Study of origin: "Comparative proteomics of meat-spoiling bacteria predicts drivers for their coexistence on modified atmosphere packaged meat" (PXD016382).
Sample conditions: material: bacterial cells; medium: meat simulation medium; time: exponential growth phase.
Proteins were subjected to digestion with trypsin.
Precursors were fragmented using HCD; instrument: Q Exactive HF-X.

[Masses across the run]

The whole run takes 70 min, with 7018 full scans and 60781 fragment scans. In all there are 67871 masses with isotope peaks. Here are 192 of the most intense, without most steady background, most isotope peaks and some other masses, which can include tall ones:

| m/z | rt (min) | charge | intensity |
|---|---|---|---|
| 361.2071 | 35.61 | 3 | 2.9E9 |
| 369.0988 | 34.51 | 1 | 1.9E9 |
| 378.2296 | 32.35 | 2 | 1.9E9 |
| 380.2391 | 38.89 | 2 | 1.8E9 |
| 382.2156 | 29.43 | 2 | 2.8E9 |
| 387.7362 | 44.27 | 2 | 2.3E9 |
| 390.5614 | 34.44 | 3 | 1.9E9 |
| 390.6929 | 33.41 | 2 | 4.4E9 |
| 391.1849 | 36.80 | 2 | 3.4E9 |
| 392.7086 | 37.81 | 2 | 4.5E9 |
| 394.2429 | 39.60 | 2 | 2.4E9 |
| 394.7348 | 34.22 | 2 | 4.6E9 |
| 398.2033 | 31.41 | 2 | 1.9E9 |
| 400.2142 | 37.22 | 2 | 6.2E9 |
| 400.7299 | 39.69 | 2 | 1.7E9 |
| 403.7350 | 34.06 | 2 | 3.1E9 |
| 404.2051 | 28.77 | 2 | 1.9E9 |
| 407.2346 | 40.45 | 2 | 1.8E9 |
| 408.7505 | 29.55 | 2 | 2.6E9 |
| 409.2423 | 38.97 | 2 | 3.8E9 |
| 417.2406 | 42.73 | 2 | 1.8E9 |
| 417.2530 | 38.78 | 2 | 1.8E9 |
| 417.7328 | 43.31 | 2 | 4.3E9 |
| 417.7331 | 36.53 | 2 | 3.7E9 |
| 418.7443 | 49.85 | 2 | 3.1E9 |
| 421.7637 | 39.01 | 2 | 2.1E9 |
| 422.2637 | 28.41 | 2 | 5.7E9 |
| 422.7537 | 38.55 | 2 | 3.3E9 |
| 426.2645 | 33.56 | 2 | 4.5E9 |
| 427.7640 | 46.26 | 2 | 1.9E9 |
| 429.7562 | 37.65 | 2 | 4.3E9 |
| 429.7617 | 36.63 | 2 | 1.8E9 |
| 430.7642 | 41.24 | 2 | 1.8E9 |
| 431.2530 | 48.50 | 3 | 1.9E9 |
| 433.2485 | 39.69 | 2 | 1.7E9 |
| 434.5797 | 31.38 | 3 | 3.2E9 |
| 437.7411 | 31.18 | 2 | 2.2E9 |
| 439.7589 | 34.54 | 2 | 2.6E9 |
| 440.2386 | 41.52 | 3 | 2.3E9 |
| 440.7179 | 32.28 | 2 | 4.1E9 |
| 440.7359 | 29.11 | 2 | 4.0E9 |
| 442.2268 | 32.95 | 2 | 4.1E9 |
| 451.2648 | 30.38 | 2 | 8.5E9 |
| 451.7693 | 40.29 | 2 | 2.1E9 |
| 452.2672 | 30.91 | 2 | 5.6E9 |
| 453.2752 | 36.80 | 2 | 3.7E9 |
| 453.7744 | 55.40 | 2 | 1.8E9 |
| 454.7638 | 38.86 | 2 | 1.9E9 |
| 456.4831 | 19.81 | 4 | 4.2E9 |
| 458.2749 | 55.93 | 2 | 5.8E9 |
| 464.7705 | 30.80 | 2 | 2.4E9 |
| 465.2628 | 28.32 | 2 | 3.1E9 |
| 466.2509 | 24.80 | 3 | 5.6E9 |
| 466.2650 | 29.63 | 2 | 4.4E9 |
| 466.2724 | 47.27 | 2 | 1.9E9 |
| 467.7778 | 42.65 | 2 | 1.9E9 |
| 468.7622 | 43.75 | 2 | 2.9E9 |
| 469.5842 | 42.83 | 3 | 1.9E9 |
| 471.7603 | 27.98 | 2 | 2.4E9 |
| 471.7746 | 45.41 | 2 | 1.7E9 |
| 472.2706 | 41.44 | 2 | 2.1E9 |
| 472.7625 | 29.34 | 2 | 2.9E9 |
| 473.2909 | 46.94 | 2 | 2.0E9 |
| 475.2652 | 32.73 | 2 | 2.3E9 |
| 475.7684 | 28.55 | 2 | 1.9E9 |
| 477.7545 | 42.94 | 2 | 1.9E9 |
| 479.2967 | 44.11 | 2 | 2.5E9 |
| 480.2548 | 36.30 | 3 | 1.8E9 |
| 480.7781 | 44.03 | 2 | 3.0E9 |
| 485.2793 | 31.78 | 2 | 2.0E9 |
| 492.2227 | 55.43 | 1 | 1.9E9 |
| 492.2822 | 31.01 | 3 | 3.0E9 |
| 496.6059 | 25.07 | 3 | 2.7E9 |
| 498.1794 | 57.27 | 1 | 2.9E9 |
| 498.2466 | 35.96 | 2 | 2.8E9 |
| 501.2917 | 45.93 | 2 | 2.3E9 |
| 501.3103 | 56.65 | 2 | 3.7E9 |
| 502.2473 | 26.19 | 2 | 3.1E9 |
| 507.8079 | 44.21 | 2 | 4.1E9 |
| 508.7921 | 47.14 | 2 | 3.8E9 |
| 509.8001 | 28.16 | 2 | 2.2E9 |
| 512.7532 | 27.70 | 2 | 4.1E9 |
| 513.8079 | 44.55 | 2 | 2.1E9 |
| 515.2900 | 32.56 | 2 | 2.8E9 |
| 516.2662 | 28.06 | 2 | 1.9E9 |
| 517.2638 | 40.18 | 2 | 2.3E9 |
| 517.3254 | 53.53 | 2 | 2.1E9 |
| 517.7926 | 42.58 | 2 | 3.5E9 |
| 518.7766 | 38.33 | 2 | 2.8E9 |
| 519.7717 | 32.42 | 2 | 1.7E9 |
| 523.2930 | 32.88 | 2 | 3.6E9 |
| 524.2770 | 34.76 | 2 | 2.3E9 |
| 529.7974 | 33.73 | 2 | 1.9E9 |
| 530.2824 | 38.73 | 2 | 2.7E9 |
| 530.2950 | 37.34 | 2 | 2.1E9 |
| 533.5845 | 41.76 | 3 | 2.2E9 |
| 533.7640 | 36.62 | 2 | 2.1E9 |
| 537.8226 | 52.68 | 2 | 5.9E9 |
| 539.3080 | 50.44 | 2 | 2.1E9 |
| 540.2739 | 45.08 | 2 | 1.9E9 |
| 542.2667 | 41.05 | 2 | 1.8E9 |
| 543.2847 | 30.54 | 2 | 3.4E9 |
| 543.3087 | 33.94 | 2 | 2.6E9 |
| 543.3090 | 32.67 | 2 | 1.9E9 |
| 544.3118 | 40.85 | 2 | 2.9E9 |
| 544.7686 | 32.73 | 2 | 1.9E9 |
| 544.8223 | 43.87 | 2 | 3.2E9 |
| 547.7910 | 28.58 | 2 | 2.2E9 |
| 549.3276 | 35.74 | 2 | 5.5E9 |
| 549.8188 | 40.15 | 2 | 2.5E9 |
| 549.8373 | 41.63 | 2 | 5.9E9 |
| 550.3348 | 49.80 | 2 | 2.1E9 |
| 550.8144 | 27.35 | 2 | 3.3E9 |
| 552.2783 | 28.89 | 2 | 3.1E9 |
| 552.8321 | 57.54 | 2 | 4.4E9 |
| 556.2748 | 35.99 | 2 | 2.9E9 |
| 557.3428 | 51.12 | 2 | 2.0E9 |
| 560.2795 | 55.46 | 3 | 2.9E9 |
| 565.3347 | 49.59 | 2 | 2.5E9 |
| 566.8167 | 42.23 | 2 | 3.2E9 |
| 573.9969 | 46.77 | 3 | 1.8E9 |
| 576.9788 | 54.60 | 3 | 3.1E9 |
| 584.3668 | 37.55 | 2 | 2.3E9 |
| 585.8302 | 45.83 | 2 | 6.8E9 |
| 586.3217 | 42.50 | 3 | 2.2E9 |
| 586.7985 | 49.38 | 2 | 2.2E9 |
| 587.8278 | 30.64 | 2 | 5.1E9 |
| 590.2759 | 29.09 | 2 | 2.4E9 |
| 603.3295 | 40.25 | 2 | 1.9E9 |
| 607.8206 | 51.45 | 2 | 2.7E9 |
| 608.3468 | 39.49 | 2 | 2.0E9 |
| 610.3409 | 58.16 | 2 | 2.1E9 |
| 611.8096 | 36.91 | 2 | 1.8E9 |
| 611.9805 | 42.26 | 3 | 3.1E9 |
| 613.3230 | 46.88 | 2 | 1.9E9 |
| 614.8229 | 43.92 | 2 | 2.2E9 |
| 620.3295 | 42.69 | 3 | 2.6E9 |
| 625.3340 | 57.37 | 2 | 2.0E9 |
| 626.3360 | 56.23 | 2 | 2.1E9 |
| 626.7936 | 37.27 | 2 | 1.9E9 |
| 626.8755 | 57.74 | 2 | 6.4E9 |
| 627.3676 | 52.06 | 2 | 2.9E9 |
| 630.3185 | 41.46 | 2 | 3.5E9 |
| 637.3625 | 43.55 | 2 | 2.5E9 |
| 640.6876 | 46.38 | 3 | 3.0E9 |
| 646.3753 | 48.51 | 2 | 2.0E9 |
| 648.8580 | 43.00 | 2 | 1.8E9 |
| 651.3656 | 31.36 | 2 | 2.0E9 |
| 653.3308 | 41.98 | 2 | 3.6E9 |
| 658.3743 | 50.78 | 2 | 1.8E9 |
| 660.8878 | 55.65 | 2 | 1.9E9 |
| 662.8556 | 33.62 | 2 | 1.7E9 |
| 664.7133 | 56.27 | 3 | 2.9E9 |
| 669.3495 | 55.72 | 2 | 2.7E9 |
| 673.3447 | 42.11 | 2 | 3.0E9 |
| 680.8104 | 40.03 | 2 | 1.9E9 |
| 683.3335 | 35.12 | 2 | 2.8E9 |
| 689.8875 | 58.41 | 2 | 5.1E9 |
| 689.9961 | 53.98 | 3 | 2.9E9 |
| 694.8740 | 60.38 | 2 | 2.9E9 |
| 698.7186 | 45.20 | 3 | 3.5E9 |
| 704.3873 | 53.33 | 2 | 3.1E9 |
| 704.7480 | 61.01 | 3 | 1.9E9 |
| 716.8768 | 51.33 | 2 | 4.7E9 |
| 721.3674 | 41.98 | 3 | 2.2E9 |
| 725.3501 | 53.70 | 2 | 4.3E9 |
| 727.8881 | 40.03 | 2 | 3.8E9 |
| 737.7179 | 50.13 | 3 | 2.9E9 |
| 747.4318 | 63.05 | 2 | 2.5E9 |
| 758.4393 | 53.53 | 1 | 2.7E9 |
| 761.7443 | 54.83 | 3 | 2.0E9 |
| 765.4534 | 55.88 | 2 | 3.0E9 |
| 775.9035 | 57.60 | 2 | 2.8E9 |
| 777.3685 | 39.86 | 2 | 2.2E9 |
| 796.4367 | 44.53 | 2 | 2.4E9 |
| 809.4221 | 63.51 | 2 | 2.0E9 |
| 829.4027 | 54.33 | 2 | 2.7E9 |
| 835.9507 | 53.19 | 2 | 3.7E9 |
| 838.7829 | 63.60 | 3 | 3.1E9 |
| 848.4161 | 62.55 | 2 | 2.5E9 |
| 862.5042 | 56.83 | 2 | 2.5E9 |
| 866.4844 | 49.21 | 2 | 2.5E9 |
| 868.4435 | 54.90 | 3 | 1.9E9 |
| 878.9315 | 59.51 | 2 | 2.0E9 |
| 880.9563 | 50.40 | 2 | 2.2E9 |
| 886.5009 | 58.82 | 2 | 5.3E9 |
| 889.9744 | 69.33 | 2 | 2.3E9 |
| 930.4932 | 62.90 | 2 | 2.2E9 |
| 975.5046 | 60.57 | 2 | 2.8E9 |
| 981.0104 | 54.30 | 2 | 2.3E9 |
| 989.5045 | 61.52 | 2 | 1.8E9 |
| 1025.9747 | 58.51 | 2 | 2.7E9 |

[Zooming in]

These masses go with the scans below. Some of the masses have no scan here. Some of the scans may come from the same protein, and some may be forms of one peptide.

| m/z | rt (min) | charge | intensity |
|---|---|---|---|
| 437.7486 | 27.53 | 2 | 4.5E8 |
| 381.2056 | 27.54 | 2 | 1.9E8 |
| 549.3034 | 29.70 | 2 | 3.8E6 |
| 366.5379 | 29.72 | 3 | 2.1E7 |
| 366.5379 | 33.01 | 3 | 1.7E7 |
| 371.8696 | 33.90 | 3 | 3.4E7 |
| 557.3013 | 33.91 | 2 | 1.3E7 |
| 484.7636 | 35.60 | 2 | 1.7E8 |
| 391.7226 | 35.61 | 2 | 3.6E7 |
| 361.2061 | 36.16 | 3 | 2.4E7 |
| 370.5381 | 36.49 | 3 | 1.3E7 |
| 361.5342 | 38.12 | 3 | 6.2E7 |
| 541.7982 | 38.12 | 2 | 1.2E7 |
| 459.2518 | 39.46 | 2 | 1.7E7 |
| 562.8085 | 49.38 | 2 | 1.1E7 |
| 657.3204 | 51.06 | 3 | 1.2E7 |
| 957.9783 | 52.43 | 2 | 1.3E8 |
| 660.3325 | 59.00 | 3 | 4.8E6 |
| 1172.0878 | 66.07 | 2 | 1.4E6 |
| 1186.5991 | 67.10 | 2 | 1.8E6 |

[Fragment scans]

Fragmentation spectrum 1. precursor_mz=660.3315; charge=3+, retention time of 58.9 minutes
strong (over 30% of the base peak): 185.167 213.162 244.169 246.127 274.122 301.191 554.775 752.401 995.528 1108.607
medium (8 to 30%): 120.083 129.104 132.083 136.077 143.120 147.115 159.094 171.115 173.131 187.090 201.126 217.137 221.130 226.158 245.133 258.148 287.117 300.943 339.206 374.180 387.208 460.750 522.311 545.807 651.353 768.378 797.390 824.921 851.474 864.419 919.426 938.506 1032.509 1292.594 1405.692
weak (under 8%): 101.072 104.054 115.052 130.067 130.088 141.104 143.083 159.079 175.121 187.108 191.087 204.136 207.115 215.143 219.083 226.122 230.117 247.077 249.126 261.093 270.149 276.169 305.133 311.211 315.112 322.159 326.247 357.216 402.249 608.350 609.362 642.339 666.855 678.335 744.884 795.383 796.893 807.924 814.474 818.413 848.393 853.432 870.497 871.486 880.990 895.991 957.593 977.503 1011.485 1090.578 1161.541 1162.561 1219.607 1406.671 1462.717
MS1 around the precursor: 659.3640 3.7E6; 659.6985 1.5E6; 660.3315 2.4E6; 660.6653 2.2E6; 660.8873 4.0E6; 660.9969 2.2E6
Suggested sequence: SWLMELAEEQFAK(+57.02)DPK, 20%; else SWLMELAEEQFAKD(+57.02)PK, 5%; else SWLMELAE(+57.02)EQFAKDPK, 5%; else SWLMELAEE(+57.02)QFAKDPK, 5%
From: Decarboxylating 6-phosphogluconate dehydrogenase (gnd, A0AB35G114), if the peptide is right
Matched peaks, taking the likeliest candidate: y1 +K at 147.115, y2 +P at 244.169, y10 at 1219.607, y11 2+ +L at 666.855, y13 2+ +ME at 796.893, y14 2+ +L at 853.432, b2 +SW at 274.122, b3 +L at 387.208, y1-H2O at 129.104, y1-NH3 at 130.088, y2-H2O at 226.158, a2 at 246.127, imm(Q) at 101.072, imm(M) at 104.054, imm(F) at 120.083, imm(W) at 159.094, y13 2+ 13C at 797.390

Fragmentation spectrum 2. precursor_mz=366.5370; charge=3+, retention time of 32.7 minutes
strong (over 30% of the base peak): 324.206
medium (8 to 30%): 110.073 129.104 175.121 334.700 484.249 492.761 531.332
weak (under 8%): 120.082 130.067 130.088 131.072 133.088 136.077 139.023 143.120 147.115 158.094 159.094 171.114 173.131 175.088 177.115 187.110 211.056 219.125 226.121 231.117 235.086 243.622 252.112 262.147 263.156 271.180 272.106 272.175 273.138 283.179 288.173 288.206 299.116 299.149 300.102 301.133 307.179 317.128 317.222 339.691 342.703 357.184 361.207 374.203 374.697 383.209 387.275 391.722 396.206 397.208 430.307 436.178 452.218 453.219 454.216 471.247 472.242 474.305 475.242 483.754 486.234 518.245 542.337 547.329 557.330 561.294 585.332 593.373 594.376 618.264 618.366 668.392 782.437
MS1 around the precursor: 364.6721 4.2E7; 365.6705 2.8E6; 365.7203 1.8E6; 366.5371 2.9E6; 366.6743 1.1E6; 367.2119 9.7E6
Suggested sequence: LW(+15.99)NHGSVIR, 90%
From: Decarboxylating 6-phosphogluconate dehydrogenase (gnd, A0AB35G114)
Matched peaks: y1 +R at 175.121, y2 +I at 288.206, y3 +V at 387.275, y4 +S at 474.305, y5 +G at 531.332, y6 +H at 668.392, y6 2+ at 334.700, y7 +N at 782.437, y7 2+ at 391.722, y8 2+ +W(+15.99) at 492.761, y1-NH3 at 158.094, y2-NH3 at 271.180, y7-NH3 2+ at 383.209, y8-H2O 2+ at 483.754, y8-NH3 2+ at 484.249, a2 at 288.173, imm(H) at 110.073, imm(W) at 159.094

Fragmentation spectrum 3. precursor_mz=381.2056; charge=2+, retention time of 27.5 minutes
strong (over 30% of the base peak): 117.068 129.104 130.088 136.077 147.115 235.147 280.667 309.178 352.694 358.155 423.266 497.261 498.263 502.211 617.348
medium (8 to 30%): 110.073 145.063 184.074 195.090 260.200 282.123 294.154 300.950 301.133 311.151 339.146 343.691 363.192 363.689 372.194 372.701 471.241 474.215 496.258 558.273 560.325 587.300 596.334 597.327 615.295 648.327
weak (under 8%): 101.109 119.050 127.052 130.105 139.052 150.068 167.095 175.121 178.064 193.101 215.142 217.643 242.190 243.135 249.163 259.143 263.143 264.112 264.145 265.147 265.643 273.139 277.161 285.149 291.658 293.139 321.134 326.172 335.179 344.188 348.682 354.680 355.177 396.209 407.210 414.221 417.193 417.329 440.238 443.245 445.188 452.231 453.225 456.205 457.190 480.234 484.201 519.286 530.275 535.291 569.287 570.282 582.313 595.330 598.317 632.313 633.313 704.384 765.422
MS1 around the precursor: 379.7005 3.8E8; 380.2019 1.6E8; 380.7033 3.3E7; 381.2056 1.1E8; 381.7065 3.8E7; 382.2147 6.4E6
Suggested sequence: GSGHYLK, 99%
From: Decarboxylating 6-phosphogluconate dehydrogenase (gnd, A0AB35G114)
Matched peaks: y1 +K at 147.115, y2 +L at 260.200, y3 +Y at 423.266, y4 +H at 560.325, y4 2+ at 280.667, y5 +G at 617.348, y5 2+ at 309.178, y6 +S at 704.384, y6 2+ at 352.694, b2 +GS at 145.063, b4 +GH at 339.146, b5 +Y at 502.211, b6 +L at 615.295, y1-H2O at 129.104, y1-NH3 at 130.088, y2-H2O at 242.190, y6-H2O 2+ at 343.691, b2-H2O at 127.052, b3-H2O at 184.074, b4-H2O at 321.134, b5-H2O at 484.201, a2 at 117.068, a4 at 311.151, a5 at 474.215, a6 at 587.300, internal GH-CO at 167.095, internal GH at 195.090, internal SGH-H2O at 264.112, internal HY-CO at 273.139, internal SGH at 282.123, internal HY at 301.133, internal GHY at 358.155, internal HYL at 414.221, internal SGHY at 445.188, internal GHYL at 471.241, imm(K) at 101.109, imm(H) at 110.073, imm(Y) at 136.077, y1-H2O 13C at 130.105

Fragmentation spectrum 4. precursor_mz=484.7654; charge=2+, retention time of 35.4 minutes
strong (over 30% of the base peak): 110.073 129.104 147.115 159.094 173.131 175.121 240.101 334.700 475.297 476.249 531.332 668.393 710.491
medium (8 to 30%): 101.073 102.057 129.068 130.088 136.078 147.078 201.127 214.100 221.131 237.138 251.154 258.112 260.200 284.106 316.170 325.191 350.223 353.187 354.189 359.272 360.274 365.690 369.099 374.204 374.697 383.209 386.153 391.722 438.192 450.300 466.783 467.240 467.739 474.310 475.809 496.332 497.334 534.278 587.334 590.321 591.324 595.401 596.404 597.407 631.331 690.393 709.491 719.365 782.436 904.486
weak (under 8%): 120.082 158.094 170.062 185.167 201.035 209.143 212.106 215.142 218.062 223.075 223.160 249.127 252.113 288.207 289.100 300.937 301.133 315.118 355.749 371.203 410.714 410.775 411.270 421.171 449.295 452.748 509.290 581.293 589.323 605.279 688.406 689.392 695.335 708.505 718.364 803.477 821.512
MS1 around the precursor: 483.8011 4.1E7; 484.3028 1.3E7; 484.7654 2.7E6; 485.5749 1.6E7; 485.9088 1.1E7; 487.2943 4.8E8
Against scan 2, this peptide measures about 129.07 Da lighter. Recurring here: that scan's y1, y2, y4, y5, y6, y6 2+, y7 and y7 2+.
Suggested sequence: WNHGSVIR, 99%
From: Decarboxylating 6-phosphogluconate dehydrogenase (gnd, A0AB35G114)
Matched peaks: y1 +R at 175.121, y2 +I at 288.207, y4 +SV at 474.310, y5 +G at 531.332, y6 +H at 668.393, y6 2+ at 334.700, y7 +N at 782.436, y7 2+ at 391.722, b2 +WN at 301.133, b3 +H at 438.192, y1-NH3 at 158.094, y7-NH3 2+ at 383.209, b2-NH3 at 284.106, b3-NH3 at 421.171, prec-NH3 2+ at 476.249, imm(H) at 110.073, imm(W) at 159.094

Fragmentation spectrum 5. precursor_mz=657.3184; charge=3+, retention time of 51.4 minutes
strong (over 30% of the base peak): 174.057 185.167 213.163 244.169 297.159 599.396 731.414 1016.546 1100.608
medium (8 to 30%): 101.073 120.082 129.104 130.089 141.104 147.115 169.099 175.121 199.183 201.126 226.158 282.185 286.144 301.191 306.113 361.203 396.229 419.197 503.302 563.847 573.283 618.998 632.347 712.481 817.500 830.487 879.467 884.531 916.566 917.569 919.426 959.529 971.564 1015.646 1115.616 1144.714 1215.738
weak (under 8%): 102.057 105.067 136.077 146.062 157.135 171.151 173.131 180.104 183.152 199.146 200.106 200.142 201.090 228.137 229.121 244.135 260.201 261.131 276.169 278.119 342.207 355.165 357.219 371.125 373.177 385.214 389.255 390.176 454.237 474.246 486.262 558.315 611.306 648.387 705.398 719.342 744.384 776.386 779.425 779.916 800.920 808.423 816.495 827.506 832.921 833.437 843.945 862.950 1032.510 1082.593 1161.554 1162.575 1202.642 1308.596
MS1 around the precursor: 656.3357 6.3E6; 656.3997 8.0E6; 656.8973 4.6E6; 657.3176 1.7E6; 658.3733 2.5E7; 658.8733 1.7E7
Suggested sequence: SW(+31.99)LM(+15.99)ELAEEQFAKDPK, 90%
From: Decarboxylating 6-phosphogluconate dehydrogenase (gnd, A0AB35G114)
Matched peaks: y1 +K at 147.115, y2 +P at 244.169, y3 2+ +D at 180.104, y5 +AK at 558.315, y6 +F at 705.398, y7 +Q at 833.437, y10 +AEE at 1162.575, y13 2+ +M(+15.99)EL at 776.386, y14 2+ +L at 832.921, b2 +SW(+31.99) at 306.113, b3 +L at 419.197, y1-H2O at 129.104, y1-NH3 at 130.089, y2-H2O at 226.158, y10-NH3 2+ at 573.283, y13-CH4SO 2+ at 744.384, y14-CH4SO 2+ at 800.920, a2 at 278.119, imm(Q) at 101.073, imm(E) at 102.057, imm(F) at 120.082

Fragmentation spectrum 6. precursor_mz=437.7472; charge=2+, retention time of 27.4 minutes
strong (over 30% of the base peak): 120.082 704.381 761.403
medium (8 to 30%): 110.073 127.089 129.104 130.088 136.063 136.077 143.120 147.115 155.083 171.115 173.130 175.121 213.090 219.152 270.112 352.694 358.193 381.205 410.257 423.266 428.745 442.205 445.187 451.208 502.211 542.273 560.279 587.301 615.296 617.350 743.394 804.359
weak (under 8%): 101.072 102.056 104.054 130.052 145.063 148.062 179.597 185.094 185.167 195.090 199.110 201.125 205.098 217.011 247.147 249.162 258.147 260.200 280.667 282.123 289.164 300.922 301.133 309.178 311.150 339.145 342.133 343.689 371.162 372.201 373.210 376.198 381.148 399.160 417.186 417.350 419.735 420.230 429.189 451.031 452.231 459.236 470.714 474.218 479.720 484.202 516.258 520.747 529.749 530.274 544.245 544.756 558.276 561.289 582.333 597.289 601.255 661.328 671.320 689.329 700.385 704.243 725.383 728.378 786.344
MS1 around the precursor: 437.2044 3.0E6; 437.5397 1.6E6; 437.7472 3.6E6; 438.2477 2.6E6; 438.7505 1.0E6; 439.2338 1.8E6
Compared with scan 3, the neutral mass is about 113.08 Da heavier. The two peak together, so the shorter may have broken off the longer in the ion source. Recurring here: scan 3's y1, y2, y3, y4 2+, y5, y5 2+, y6 and y6 2+. Shifted by that mass: scan 3's b2 to 258.147 (b3 here), b4 to 452.231 (b5 here), b5 to 615.296 (b6 here), b6 to 728.378 (b7 here).
Suggested sequence: LGSGHYLK, 99%
From: Decarboxylating 6-phosphogluconate dehydrogenase (gnd, A0AB35G114)
Matched peaks: y1 +K at 147.115, y2 +L at 260.200, y3 +Y at 423.266, y4 2+ +H at 280.667, y5 +G at 617.350, y5 2+ at 309.178, y6 +S at 704.381, y6 2+ at 352.694, y7 +G at 761.403, y7 2+ at 381.205, b2 +LG at 171.115, b3 +S at 258.147, b5 +GH at 452.231, b6 +Y at 615.296, b7 +L at 728.378, y1-H2O at 129.104, y1-NH3 at 130.088, y6-H2O 2+ at 343.689, y7-H2O at 743.394, y7-H2O 2+ at 372.201, b6-H2O at 597.289, a2 at 143.120, a6 at 587.301, a7 at 700.385, prec-H2O 2+ at 428.745, internal GS at 145.063, internal GH at 195.090, internal SGH at 282.123, internal HY at 301.133, internal GSGH at 339.145, internal SGHY at 445.187, imm(H) at 110.073, imm(Y) at 136.077

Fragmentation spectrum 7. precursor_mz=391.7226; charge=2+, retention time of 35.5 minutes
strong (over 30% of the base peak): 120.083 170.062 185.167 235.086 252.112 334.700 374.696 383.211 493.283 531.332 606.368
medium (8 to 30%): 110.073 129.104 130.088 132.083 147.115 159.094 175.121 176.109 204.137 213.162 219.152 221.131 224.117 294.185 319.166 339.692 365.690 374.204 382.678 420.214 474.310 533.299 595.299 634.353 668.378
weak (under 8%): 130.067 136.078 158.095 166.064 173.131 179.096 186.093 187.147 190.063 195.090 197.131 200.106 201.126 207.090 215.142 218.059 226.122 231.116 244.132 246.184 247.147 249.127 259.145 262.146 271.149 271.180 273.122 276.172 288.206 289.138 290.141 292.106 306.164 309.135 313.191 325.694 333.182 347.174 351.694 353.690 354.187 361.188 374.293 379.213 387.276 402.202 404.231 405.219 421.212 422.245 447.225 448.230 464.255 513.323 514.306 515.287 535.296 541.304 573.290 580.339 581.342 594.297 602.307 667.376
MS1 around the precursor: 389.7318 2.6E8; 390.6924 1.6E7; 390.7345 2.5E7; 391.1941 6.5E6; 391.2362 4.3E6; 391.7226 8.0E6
Against scan 4, the neutral mass is about 186.09 Da lighter. The two peak together, so the shorter may have broken off the longer in the ion source. The peaks in common include that scan's y1, y2, y4, y5 and y6 2+. Moved by the same mass: that scan's b3 to 252.112 (b2 here).
Suggested sequence: NHGSVIR, 99%
From: Decarboxylating 6-phosphogluconate dehydrogenase (gnd, A0AB35G114)
Matched peaks: y1 +R at 175.121, y2 +I at 288.206, y3 +V at 387.276, y4 +S at 474.310, y5 +G at 531.332, y6 2+ +H at 334.700, b2 +NH at 252.112, b3 +G at 309.135, y1-NH3 at 158.095, y2-NH3 at 271.180, y5-H2O at 513.323, y5-NH3 at 514.306, y6-H2O 2+ at 325.694, b2-NH3 at 235.086, b3-NH3 at 292.106, a2 at 224.117, prec-NH3 2+ at 383.211, internal GSV-H2O at 226.122, internal GSV at 244.132, imm(H) at 110.073

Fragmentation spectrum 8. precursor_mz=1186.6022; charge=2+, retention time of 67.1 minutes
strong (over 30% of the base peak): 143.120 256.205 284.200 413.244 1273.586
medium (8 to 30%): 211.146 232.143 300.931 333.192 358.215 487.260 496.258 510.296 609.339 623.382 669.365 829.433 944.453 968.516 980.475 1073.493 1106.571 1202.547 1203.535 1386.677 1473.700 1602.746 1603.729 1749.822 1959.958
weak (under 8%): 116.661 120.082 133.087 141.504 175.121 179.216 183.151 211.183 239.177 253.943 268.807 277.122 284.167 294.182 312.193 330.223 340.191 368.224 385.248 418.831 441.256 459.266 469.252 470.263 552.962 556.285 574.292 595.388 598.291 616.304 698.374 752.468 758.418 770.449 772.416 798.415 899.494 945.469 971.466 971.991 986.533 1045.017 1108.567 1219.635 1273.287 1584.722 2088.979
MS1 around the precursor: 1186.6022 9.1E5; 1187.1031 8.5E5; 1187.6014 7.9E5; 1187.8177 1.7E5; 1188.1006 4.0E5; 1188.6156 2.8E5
Suggested sequence: (+57.02)-IIEPLFESIAEEDGYLYTGR, 70%
From: Decarboxylating 6-phosphogluconate dehydrogenase (gnd, A0AB35G114), if the peptide is right
Matched peaks: y1 +R at 175.121, y2 +G at 232.143, y3 +T at 333.192, y4 +Y at 496.258, y5 +L at 609.339, y6 +Y at 772.416, y7 +G at 829.433, y8 +D at 944.453, y9 +E at 1073.493, y10 +E at 1202.547, y11 +A at 1273.586, y12 +I at 1386.677, y13 +S at 1473.700, y14 +E at 1602.746, y15 +F at 1749.822, y17 +PL at 1959.958, y17 2+ at 980.475, y18 +E at 2088.979, y18 2+ at 1045.017, b2 +(+57.02)-II at 284.200, b3 +E at 413.244, b4 +P at 510.296, b5 +L at 623.382, b6 +F at 770.449, b7 +E at 899.494, b8 +S at 986.533, y14-H2O at 1584.722, y17-H2O 2+ at 971.466, b8-H2O at 968.516, a1 at 143.120, a2 at 256.205, a3 at 385.248, a5 at 595.388, internal PL-CO at 183.151, internal PL at 211.146, internal FE at 277.122, internal IEP at 340.191, internal PLF at 358.215, internal EPLF at 487.260, internal PLFES at 574.292, imm(F) at 120.082

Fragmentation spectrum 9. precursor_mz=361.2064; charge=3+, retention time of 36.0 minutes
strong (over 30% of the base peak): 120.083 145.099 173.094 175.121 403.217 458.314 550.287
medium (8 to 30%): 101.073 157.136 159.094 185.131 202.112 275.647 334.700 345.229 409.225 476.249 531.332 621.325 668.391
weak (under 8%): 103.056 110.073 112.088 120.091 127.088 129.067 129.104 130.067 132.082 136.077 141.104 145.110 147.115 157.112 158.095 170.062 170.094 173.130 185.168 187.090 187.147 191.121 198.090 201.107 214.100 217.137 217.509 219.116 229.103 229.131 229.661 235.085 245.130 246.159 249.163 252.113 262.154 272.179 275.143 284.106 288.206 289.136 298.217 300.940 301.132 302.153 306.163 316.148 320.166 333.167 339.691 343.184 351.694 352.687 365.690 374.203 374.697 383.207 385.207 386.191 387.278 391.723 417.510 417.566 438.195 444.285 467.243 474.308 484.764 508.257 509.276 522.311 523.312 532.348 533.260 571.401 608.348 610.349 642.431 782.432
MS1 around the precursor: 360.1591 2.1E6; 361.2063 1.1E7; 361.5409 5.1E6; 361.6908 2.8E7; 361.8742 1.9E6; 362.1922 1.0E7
Relative to scan 2, this peptide measures about 15.99 Da lighter. Shared peaks include scan 2's y2, y3, y4, y5, y6, y6 2+, y7 and y7 2+. Shifted by that mass, divided by the ion's charge: scan 2's y8 2+ to 484.764.
Suggested sequence: LWNHGSVIR, 99%
From: Decarboxylating 6-phosphogluconate dehydrogenase (gnd, A0AB35G114)
Matched peaks: y1 +R at 175.121, y2 +I at 288.206, y3 +V at 387.278, y4 +S at 474.308, y5 +G at 531.332, y6 +H at 668.391, y6 2+ at 334.700, y7 +N at 782.432, y7 2+ at 391.723, y8 2+ +W at 484.764, y1-H2O at 157.112, y1-NH3 at 158.095, y7-NH3 2+ at 383.207, y8-NH3 2+ at 476.249, a2 at 272.179, imm(H) at 110.073, imm(R-NH3) at 112.088, imm(W) at 159.094

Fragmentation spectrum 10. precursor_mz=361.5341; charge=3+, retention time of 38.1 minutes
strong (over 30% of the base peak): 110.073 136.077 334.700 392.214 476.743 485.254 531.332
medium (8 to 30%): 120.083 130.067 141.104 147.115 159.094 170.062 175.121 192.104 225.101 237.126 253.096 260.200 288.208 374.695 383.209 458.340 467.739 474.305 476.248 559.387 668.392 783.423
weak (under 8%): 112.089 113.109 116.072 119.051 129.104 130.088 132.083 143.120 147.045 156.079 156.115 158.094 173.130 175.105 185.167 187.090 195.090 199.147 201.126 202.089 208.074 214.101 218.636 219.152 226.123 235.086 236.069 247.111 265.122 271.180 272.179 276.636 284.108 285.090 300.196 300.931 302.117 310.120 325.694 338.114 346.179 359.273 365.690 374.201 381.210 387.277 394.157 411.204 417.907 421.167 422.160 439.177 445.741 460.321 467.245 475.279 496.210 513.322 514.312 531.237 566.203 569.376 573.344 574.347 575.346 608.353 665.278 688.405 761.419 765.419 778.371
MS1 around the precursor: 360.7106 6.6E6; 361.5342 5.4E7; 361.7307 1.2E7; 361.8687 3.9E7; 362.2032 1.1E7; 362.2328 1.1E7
Compared with scan 9, this peptide measures about 0.98 Da heavier. Shared peaks include scan 9's y1, y2, y3, y4, y5, y6 and y6 2+. Moved by the same mass, divided by the ion's charge: that scan's y7 to 783.423, y7 2+ to 392.214, y8 2+ to 485.254.
Suggested sequence: LWN(+0.98)HGSVIR, 99%
From: Decarboxylating 6-phosphogluconate dehydrogenase (gnd, A0AB35G114)
Matched peaks: y1 +R at 175.121, y2 +I at 288.208, y3 +V at 387.277, y4 +S at 474.305, y5 +G at 531.332, y6 +H at 668.392, y6 2+ at 334.700, y7 +N(+0.98) at 783.423, y7 2+ at 392.214, y8 2+ +W at 485.254, b4 2+ at 276.636, y1-NH3 at 158.094, y2-NH3 at 271.180, y5-H2O at 513.322, y6-H2O 2+ at 325.694, y7-H2O 2+ at 383.209, y8-H2O 2+ at 476.248, y8-NH3 2+ at 476.743, a2 at 272.179, internal HG at 195.090, internal N(+0.98)H-CO at 225.101, internal N(+0.98)H at 253.096, internal SVI at 300.196, internal WN(+0.98) at 302.117, internal N(+0.98)HG at 310.120, internal WN(+0.98)H at 439.177, imm(H) at 110.073, imm(R-NH3) at 112.089, imm(W) at 159.094

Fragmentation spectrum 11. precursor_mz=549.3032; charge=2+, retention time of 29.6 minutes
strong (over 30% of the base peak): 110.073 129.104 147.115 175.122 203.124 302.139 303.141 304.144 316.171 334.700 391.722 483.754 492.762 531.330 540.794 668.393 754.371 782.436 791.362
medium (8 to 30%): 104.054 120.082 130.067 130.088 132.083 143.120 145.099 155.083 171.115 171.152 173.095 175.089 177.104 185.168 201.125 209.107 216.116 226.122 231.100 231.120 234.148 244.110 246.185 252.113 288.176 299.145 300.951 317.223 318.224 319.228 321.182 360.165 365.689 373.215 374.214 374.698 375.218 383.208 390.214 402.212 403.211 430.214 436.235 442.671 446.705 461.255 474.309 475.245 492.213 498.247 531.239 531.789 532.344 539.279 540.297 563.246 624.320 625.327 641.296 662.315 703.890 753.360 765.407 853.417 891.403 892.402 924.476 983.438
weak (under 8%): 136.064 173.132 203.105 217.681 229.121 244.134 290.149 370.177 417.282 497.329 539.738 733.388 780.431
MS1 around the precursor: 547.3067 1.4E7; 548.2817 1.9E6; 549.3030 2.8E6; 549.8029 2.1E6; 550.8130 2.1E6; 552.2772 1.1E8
Same neutral mass as scan 2, in a different charge state, but 3 min earlier. The peaks in common include that scan's y1, y4, y5, y6, y6 2+, y7, y7 2+ and y8 2+.
Suggested sequence: LW(+15.99)NHGSVIR, 90%
From: Decarboxylating 6-phosphogluconate dehydrogenase (gnd, A0AB35G114)
Matched peaks: y1 +R at 175.122, y4 +SVI at 474.309, y5 +G at 531.330, y6 +H at 668.393, y6 2+ at 334.700, y7 +N at 782.436, y7 2+ at 391.722, y8 2+ +W(+15.99) at 492.762, b2 +LW(+15.99) at 316.171, b3 +N at 430.214, y7-NH3 at 765.407, y7-NH3 2+ at 383.208, y8-H2O 2+ at 483.754, a2 at 288.176, prec-H2O 2+ at 540.297, prec-NH3 2+ at 540.794, internal GSV-H2O at 226.122, internal GSV at 244.134, imm(H) at 110.073

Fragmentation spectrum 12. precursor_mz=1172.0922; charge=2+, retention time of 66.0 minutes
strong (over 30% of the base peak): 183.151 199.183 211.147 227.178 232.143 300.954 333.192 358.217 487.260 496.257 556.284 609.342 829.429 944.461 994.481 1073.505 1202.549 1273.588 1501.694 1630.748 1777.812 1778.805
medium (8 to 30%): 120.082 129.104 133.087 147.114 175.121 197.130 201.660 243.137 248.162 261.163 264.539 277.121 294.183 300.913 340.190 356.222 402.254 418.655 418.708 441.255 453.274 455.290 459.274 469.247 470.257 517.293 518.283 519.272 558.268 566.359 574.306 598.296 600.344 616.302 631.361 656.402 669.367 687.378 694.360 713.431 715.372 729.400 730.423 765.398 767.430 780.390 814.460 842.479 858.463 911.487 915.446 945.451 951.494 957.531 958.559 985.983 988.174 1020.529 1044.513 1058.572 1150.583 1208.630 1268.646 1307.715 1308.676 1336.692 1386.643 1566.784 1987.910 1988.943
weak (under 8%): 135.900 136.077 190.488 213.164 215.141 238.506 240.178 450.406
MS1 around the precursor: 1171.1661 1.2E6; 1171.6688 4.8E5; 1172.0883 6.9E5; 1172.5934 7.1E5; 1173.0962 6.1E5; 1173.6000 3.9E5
Suggested sequence: IIEPLFES(+27.99)IAEEDGYLYTGR, 85%
From: Decarboxylating 6-phosphogluconate dehydrogenase (gnd, A0AB35G114)
Matched peaks: y1 +R at 175.121, y2 +G at 232.143, y3 +T at 333.192, y4 +Y at 496.257, y5 +L at 609.342, y7 +GY at 829.429, y8 +D at 944.461, y9 +E at 1073.505, y10 +E at 1202.549, y11 +A at 1273.588, y13 +S(+27.99)I at 1501.694, y14 +E at 1630.748, y15 +F at 1777.812, y17 2+ +PL at 994.481, b2 +II at 227.178, b3 +E at 356.222, b4 +P at 453.274, b5 +L at 566.359, b6 +F at 713.431, b7 +E at 842.479, a2 at 199.183, internal PL-CO at 183.151, internal PL at 211.147, internal IE-CO at 215.141, internal IE at 243.137, internal LF at 261.163, internal FE at 277.121, internal IEP at 340.190, internal PLF at 358.217, internal EPLF at 487.260, internal PLFES(+27.99)I at 715.372, imm(F) at 120.082, imm(Y) at 136.077, y15 13C at 1778.805

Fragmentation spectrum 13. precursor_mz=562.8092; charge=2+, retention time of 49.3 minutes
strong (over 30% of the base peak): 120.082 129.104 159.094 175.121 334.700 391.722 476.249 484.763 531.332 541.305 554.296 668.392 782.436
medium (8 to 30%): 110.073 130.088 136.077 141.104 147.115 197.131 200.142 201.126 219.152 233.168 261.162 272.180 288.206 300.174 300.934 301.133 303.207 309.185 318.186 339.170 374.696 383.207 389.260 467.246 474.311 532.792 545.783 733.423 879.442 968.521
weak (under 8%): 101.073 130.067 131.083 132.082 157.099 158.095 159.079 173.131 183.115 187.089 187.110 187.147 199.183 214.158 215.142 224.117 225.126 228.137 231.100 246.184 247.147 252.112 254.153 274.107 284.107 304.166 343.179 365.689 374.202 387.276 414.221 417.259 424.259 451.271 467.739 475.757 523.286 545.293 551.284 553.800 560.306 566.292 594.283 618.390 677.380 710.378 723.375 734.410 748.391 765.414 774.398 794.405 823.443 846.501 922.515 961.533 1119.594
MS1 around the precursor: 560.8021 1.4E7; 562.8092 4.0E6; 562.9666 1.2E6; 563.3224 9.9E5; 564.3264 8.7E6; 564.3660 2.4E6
Against scan 9, this peptide measures about 43.01 Da heavier. Shared peaks include that scan's y3, y4, y5, y6, y6 2+, y7, y7 2+ and y8 2+.
Suggested sequence: (+43.01)-LWNHGSVIR, 85%
From: Decarboxylating 6-phosphogluconate dehydrogenase (gnd, A0AB35G114)
Matched peaks: y1 +R at 175.121, y2 +I at 288.206, y3 +V at 387.276, y4 +S at 474.311, y5 +G at 531.332, y6 +H at 668.392, y6 2+ at 334.700, y7 +N at 782.436, y7 2+ at 391.722, y8 +W at 968.521, y8 2+ at 484.763, b1 +(+43.01)-L at 157.099, b2 +W at 343.179, b4 +NH at 594.283, y1-NH3 at 158.095, y7-NH3 at 765.414, y7-NH3 2+ at 383.207, y8-H2O 2+ at 475.757, y8-NH3 2+ at 476.249, a1 at 129.104, a4 at 566.292, prec-H2O 2+ at 553.800, prec-NH3 2+ at 554.296, internal SV at 187.110, internal NH-CO at 224.117, internal NH at 252.112, internal WN at 301.133, imm(H) at 110.073, imm(W) at 159.094

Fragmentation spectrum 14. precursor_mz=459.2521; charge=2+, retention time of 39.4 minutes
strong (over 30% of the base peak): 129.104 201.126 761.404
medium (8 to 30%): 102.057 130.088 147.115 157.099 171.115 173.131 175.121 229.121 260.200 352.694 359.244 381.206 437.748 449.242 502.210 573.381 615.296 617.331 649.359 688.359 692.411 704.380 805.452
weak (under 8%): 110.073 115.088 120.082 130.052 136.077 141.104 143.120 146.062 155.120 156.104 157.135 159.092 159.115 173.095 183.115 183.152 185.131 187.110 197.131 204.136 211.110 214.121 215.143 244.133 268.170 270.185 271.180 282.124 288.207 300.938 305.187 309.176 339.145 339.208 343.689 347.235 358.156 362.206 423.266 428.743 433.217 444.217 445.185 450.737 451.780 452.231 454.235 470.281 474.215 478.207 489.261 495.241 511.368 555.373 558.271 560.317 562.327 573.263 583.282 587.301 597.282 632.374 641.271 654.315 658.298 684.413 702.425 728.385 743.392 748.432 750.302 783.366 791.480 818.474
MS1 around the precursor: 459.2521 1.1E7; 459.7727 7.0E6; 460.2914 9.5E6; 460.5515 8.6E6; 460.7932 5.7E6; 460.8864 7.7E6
Relative to scan 6, this peptide measures about 43.01 Da heavier. The peaks in common include scan 6's y1, y2, y3, y5 2+, y6, y6 2+, y7 and y7 2+. Shifted by that mass: that scan's b2 to 214.121, b5 to 495.241, b6 to 658.298.
Suggested sequence: (+43.01)-LGSGHYLK, 85%
From: Decarboxylating 6-phosphogluconate dehydrogenase (gnd, A0AB35G114)
Matched peaks: y1 +K at 147.115, y2 +L at 260.200, y3 +Y at 423.266, y5 2+ +GH at 309.176, y6 +S at 704.380, y6 2+ at 352.694, y7 +G at 761.404, y7 2+ at 381.206, b1 +(+43.01)-L at 157.099, b2 +G at 214.121, b5 +SGH at 495.241, b6 +Y at 658.298, y1-NH3 at 130.088, y6-H2O 2+ at 343.689, y7-H2O at 743.392, a1 at 129.104, prec-NH3 2+ at 450.737, internal SGH at 282.124, internal GSGH at 339.145, internal GHY at 358.156, internal SGHY at 445.185, imm(H) at 110.073, imm(Y) at 136.077

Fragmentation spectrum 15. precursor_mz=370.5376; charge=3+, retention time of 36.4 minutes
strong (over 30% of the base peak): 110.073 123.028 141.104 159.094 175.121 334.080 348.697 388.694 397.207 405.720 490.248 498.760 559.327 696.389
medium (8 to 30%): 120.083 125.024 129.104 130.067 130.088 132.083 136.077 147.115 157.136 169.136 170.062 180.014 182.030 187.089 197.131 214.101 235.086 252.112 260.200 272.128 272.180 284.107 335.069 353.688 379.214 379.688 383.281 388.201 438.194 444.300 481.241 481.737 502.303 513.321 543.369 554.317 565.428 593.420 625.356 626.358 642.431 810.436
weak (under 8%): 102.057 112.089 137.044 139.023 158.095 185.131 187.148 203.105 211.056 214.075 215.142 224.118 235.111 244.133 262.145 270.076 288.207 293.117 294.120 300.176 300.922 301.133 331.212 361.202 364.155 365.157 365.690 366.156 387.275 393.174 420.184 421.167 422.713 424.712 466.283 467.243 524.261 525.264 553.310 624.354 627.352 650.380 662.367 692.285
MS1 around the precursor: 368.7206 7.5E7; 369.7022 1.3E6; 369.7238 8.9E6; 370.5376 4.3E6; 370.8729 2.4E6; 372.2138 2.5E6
Against scan 9, the neutral mass is about 27.99 Da heavier. Recurring here: scan 9's y1, y2 and y3. Moved by the same mass, divided by the ion's charge: that scan's y4 to 502.303, y5 to 559.327, y6 to 696.389, y6 2+ to 348.697, y7 to 810.436.
Suggested sequence: LWNHGS(+27.99)VIR, 90%
From: Decarboxylating 6-phosphogluconate dehydrogenase (gnd, A0AB35G114)
Matched peaks: y1 +R at 175.121, y2 +I at 288.207, y3 +V at 387.275, y4 +S(+27.99) at 502.303, y5 +G at 559.327, y6 +H at 696.389, y6 2+ at 348.697, y7 +N at 810.436, y7 2+ at 405.720, y8 2+ +W at 498.760, b2 +LW at 300.176, y1-NH3 at 158.095, y7-NH3 2+ at 397.207, y8-NH3 2+ at 490.248, a2 at 272.180, internal GS(+27.99)V at 272.128, internal WNH at 438.194, imm(H) at 110.073, imm(R-NH3) at 112.089, imm(W) at 159.094

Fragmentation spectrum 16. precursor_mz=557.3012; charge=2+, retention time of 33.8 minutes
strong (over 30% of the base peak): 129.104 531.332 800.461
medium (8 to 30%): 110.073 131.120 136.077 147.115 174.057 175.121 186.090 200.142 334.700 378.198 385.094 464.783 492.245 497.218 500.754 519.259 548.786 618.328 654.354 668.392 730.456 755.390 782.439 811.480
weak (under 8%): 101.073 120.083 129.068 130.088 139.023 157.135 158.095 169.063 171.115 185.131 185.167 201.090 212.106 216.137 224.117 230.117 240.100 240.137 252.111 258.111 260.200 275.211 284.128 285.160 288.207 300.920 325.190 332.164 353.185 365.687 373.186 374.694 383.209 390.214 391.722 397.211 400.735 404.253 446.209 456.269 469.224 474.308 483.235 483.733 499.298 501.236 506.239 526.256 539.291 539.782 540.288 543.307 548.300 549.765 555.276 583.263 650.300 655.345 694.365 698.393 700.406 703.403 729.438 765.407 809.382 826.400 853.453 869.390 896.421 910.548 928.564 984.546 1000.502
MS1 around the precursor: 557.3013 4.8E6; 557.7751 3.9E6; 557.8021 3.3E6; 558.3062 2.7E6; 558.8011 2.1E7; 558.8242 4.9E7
Relative to scan 9, the neutral mass is about 31.99 Da heavier. Shared peaks include that scan's y1, y2, y4, y5, y6, y6 2+, y7 and y7 2+. Shifted by that mass, divided by the ion's charge: that scan's y8 2+ to 500.754.
Suggested sequence: LW(+31.99)NHGSVIR, 90%
From: Decarboxylating 6-phosphogluconate dehydrogenase (gnd, A0AB35G114)
Matched peaks: y1 +R at 175.121, y2 +I at 288.207, y4 +SV at 474.308, y5 +G at 531.332, y6 +H at 668.392, y6 2+ at 334.700, y7 +N at 782.439, y7 2+ at 391.722, y8 +W(+31.99) at 1000.502, y8 2+ at 500.754, b2 +LW(+31.99) at 332.164, b3 +N at 446.209, b7 at 826.400, y1-NH3 at 158.095, y7-NH3 at 765.407, y7-NH3 2+ at 383.209, y8-NH3 2+ at 492.245, prec-H2O 2+ at 548.300, prec-NH3 2+ at 548.786, imm(H) at 110.073

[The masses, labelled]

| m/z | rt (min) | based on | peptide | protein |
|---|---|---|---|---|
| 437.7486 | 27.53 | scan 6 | LGSGHYLK | gnd |
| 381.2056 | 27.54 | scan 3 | GSGHYLK | gnd |
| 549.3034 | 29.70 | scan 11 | LW(+15.99)NHGSVIR | gnd |
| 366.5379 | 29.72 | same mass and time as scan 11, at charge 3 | LW(+15.99)NHGSVIR | gnd |
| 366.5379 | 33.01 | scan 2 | LW(+15.99)NHGSVIR | gnd |
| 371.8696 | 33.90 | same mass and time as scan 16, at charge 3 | LW(+31.99)NHGSVIR | gnd |
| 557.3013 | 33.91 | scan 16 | LW(+31.99)NHGSVIR | gnd |
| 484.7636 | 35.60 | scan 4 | WNHGSVIR | gnd |
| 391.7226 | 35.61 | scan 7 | NHGSVIR | gnd |
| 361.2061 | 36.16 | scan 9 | LWNHGSVIR | gnd |
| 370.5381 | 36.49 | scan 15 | LWNHGS(+27.99)VIR | gnd |
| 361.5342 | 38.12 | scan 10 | LWN(+0.98)HGSVIR | gnd |
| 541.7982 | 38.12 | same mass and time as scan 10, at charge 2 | LWN(+0.98)HGSVIR | gnd |
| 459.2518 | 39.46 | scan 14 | (+43.01)-LGSGHYLK | gnd |
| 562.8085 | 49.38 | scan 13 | (+43.01)-LWNHGSVIR | gnd |
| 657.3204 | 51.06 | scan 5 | SW(+31.99)LM(+15.99)ELAEEQFAKDPK | gnd |
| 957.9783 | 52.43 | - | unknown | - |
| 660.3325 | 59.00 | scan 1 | SWLMELAEEQFAK(+57.02)DPK (only a guess) | gnd, if the peptide is right |
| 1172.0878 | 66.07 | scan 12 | IIEPLFES(+27.99)IAEEDGYLYTGR | gnd |
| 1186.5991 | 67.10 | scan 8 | (+57.02)-IIEPLFESIAEEDGYLYTGR (uncertain) | gnd, if the peptide is right |

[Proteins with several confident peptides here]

- Scans 2, 3, 4, 5, 6, 7, 9, 10, 11, 12, 13, 14, 15 and 16: 7 peptides of Decarboxylating 6-phosphogluconate dehydrogenase (gnd, A0AB35G114). These scans cover residues 147-174 and 210-234 of its 302 residues. Scans 1 and 8 may belong here too.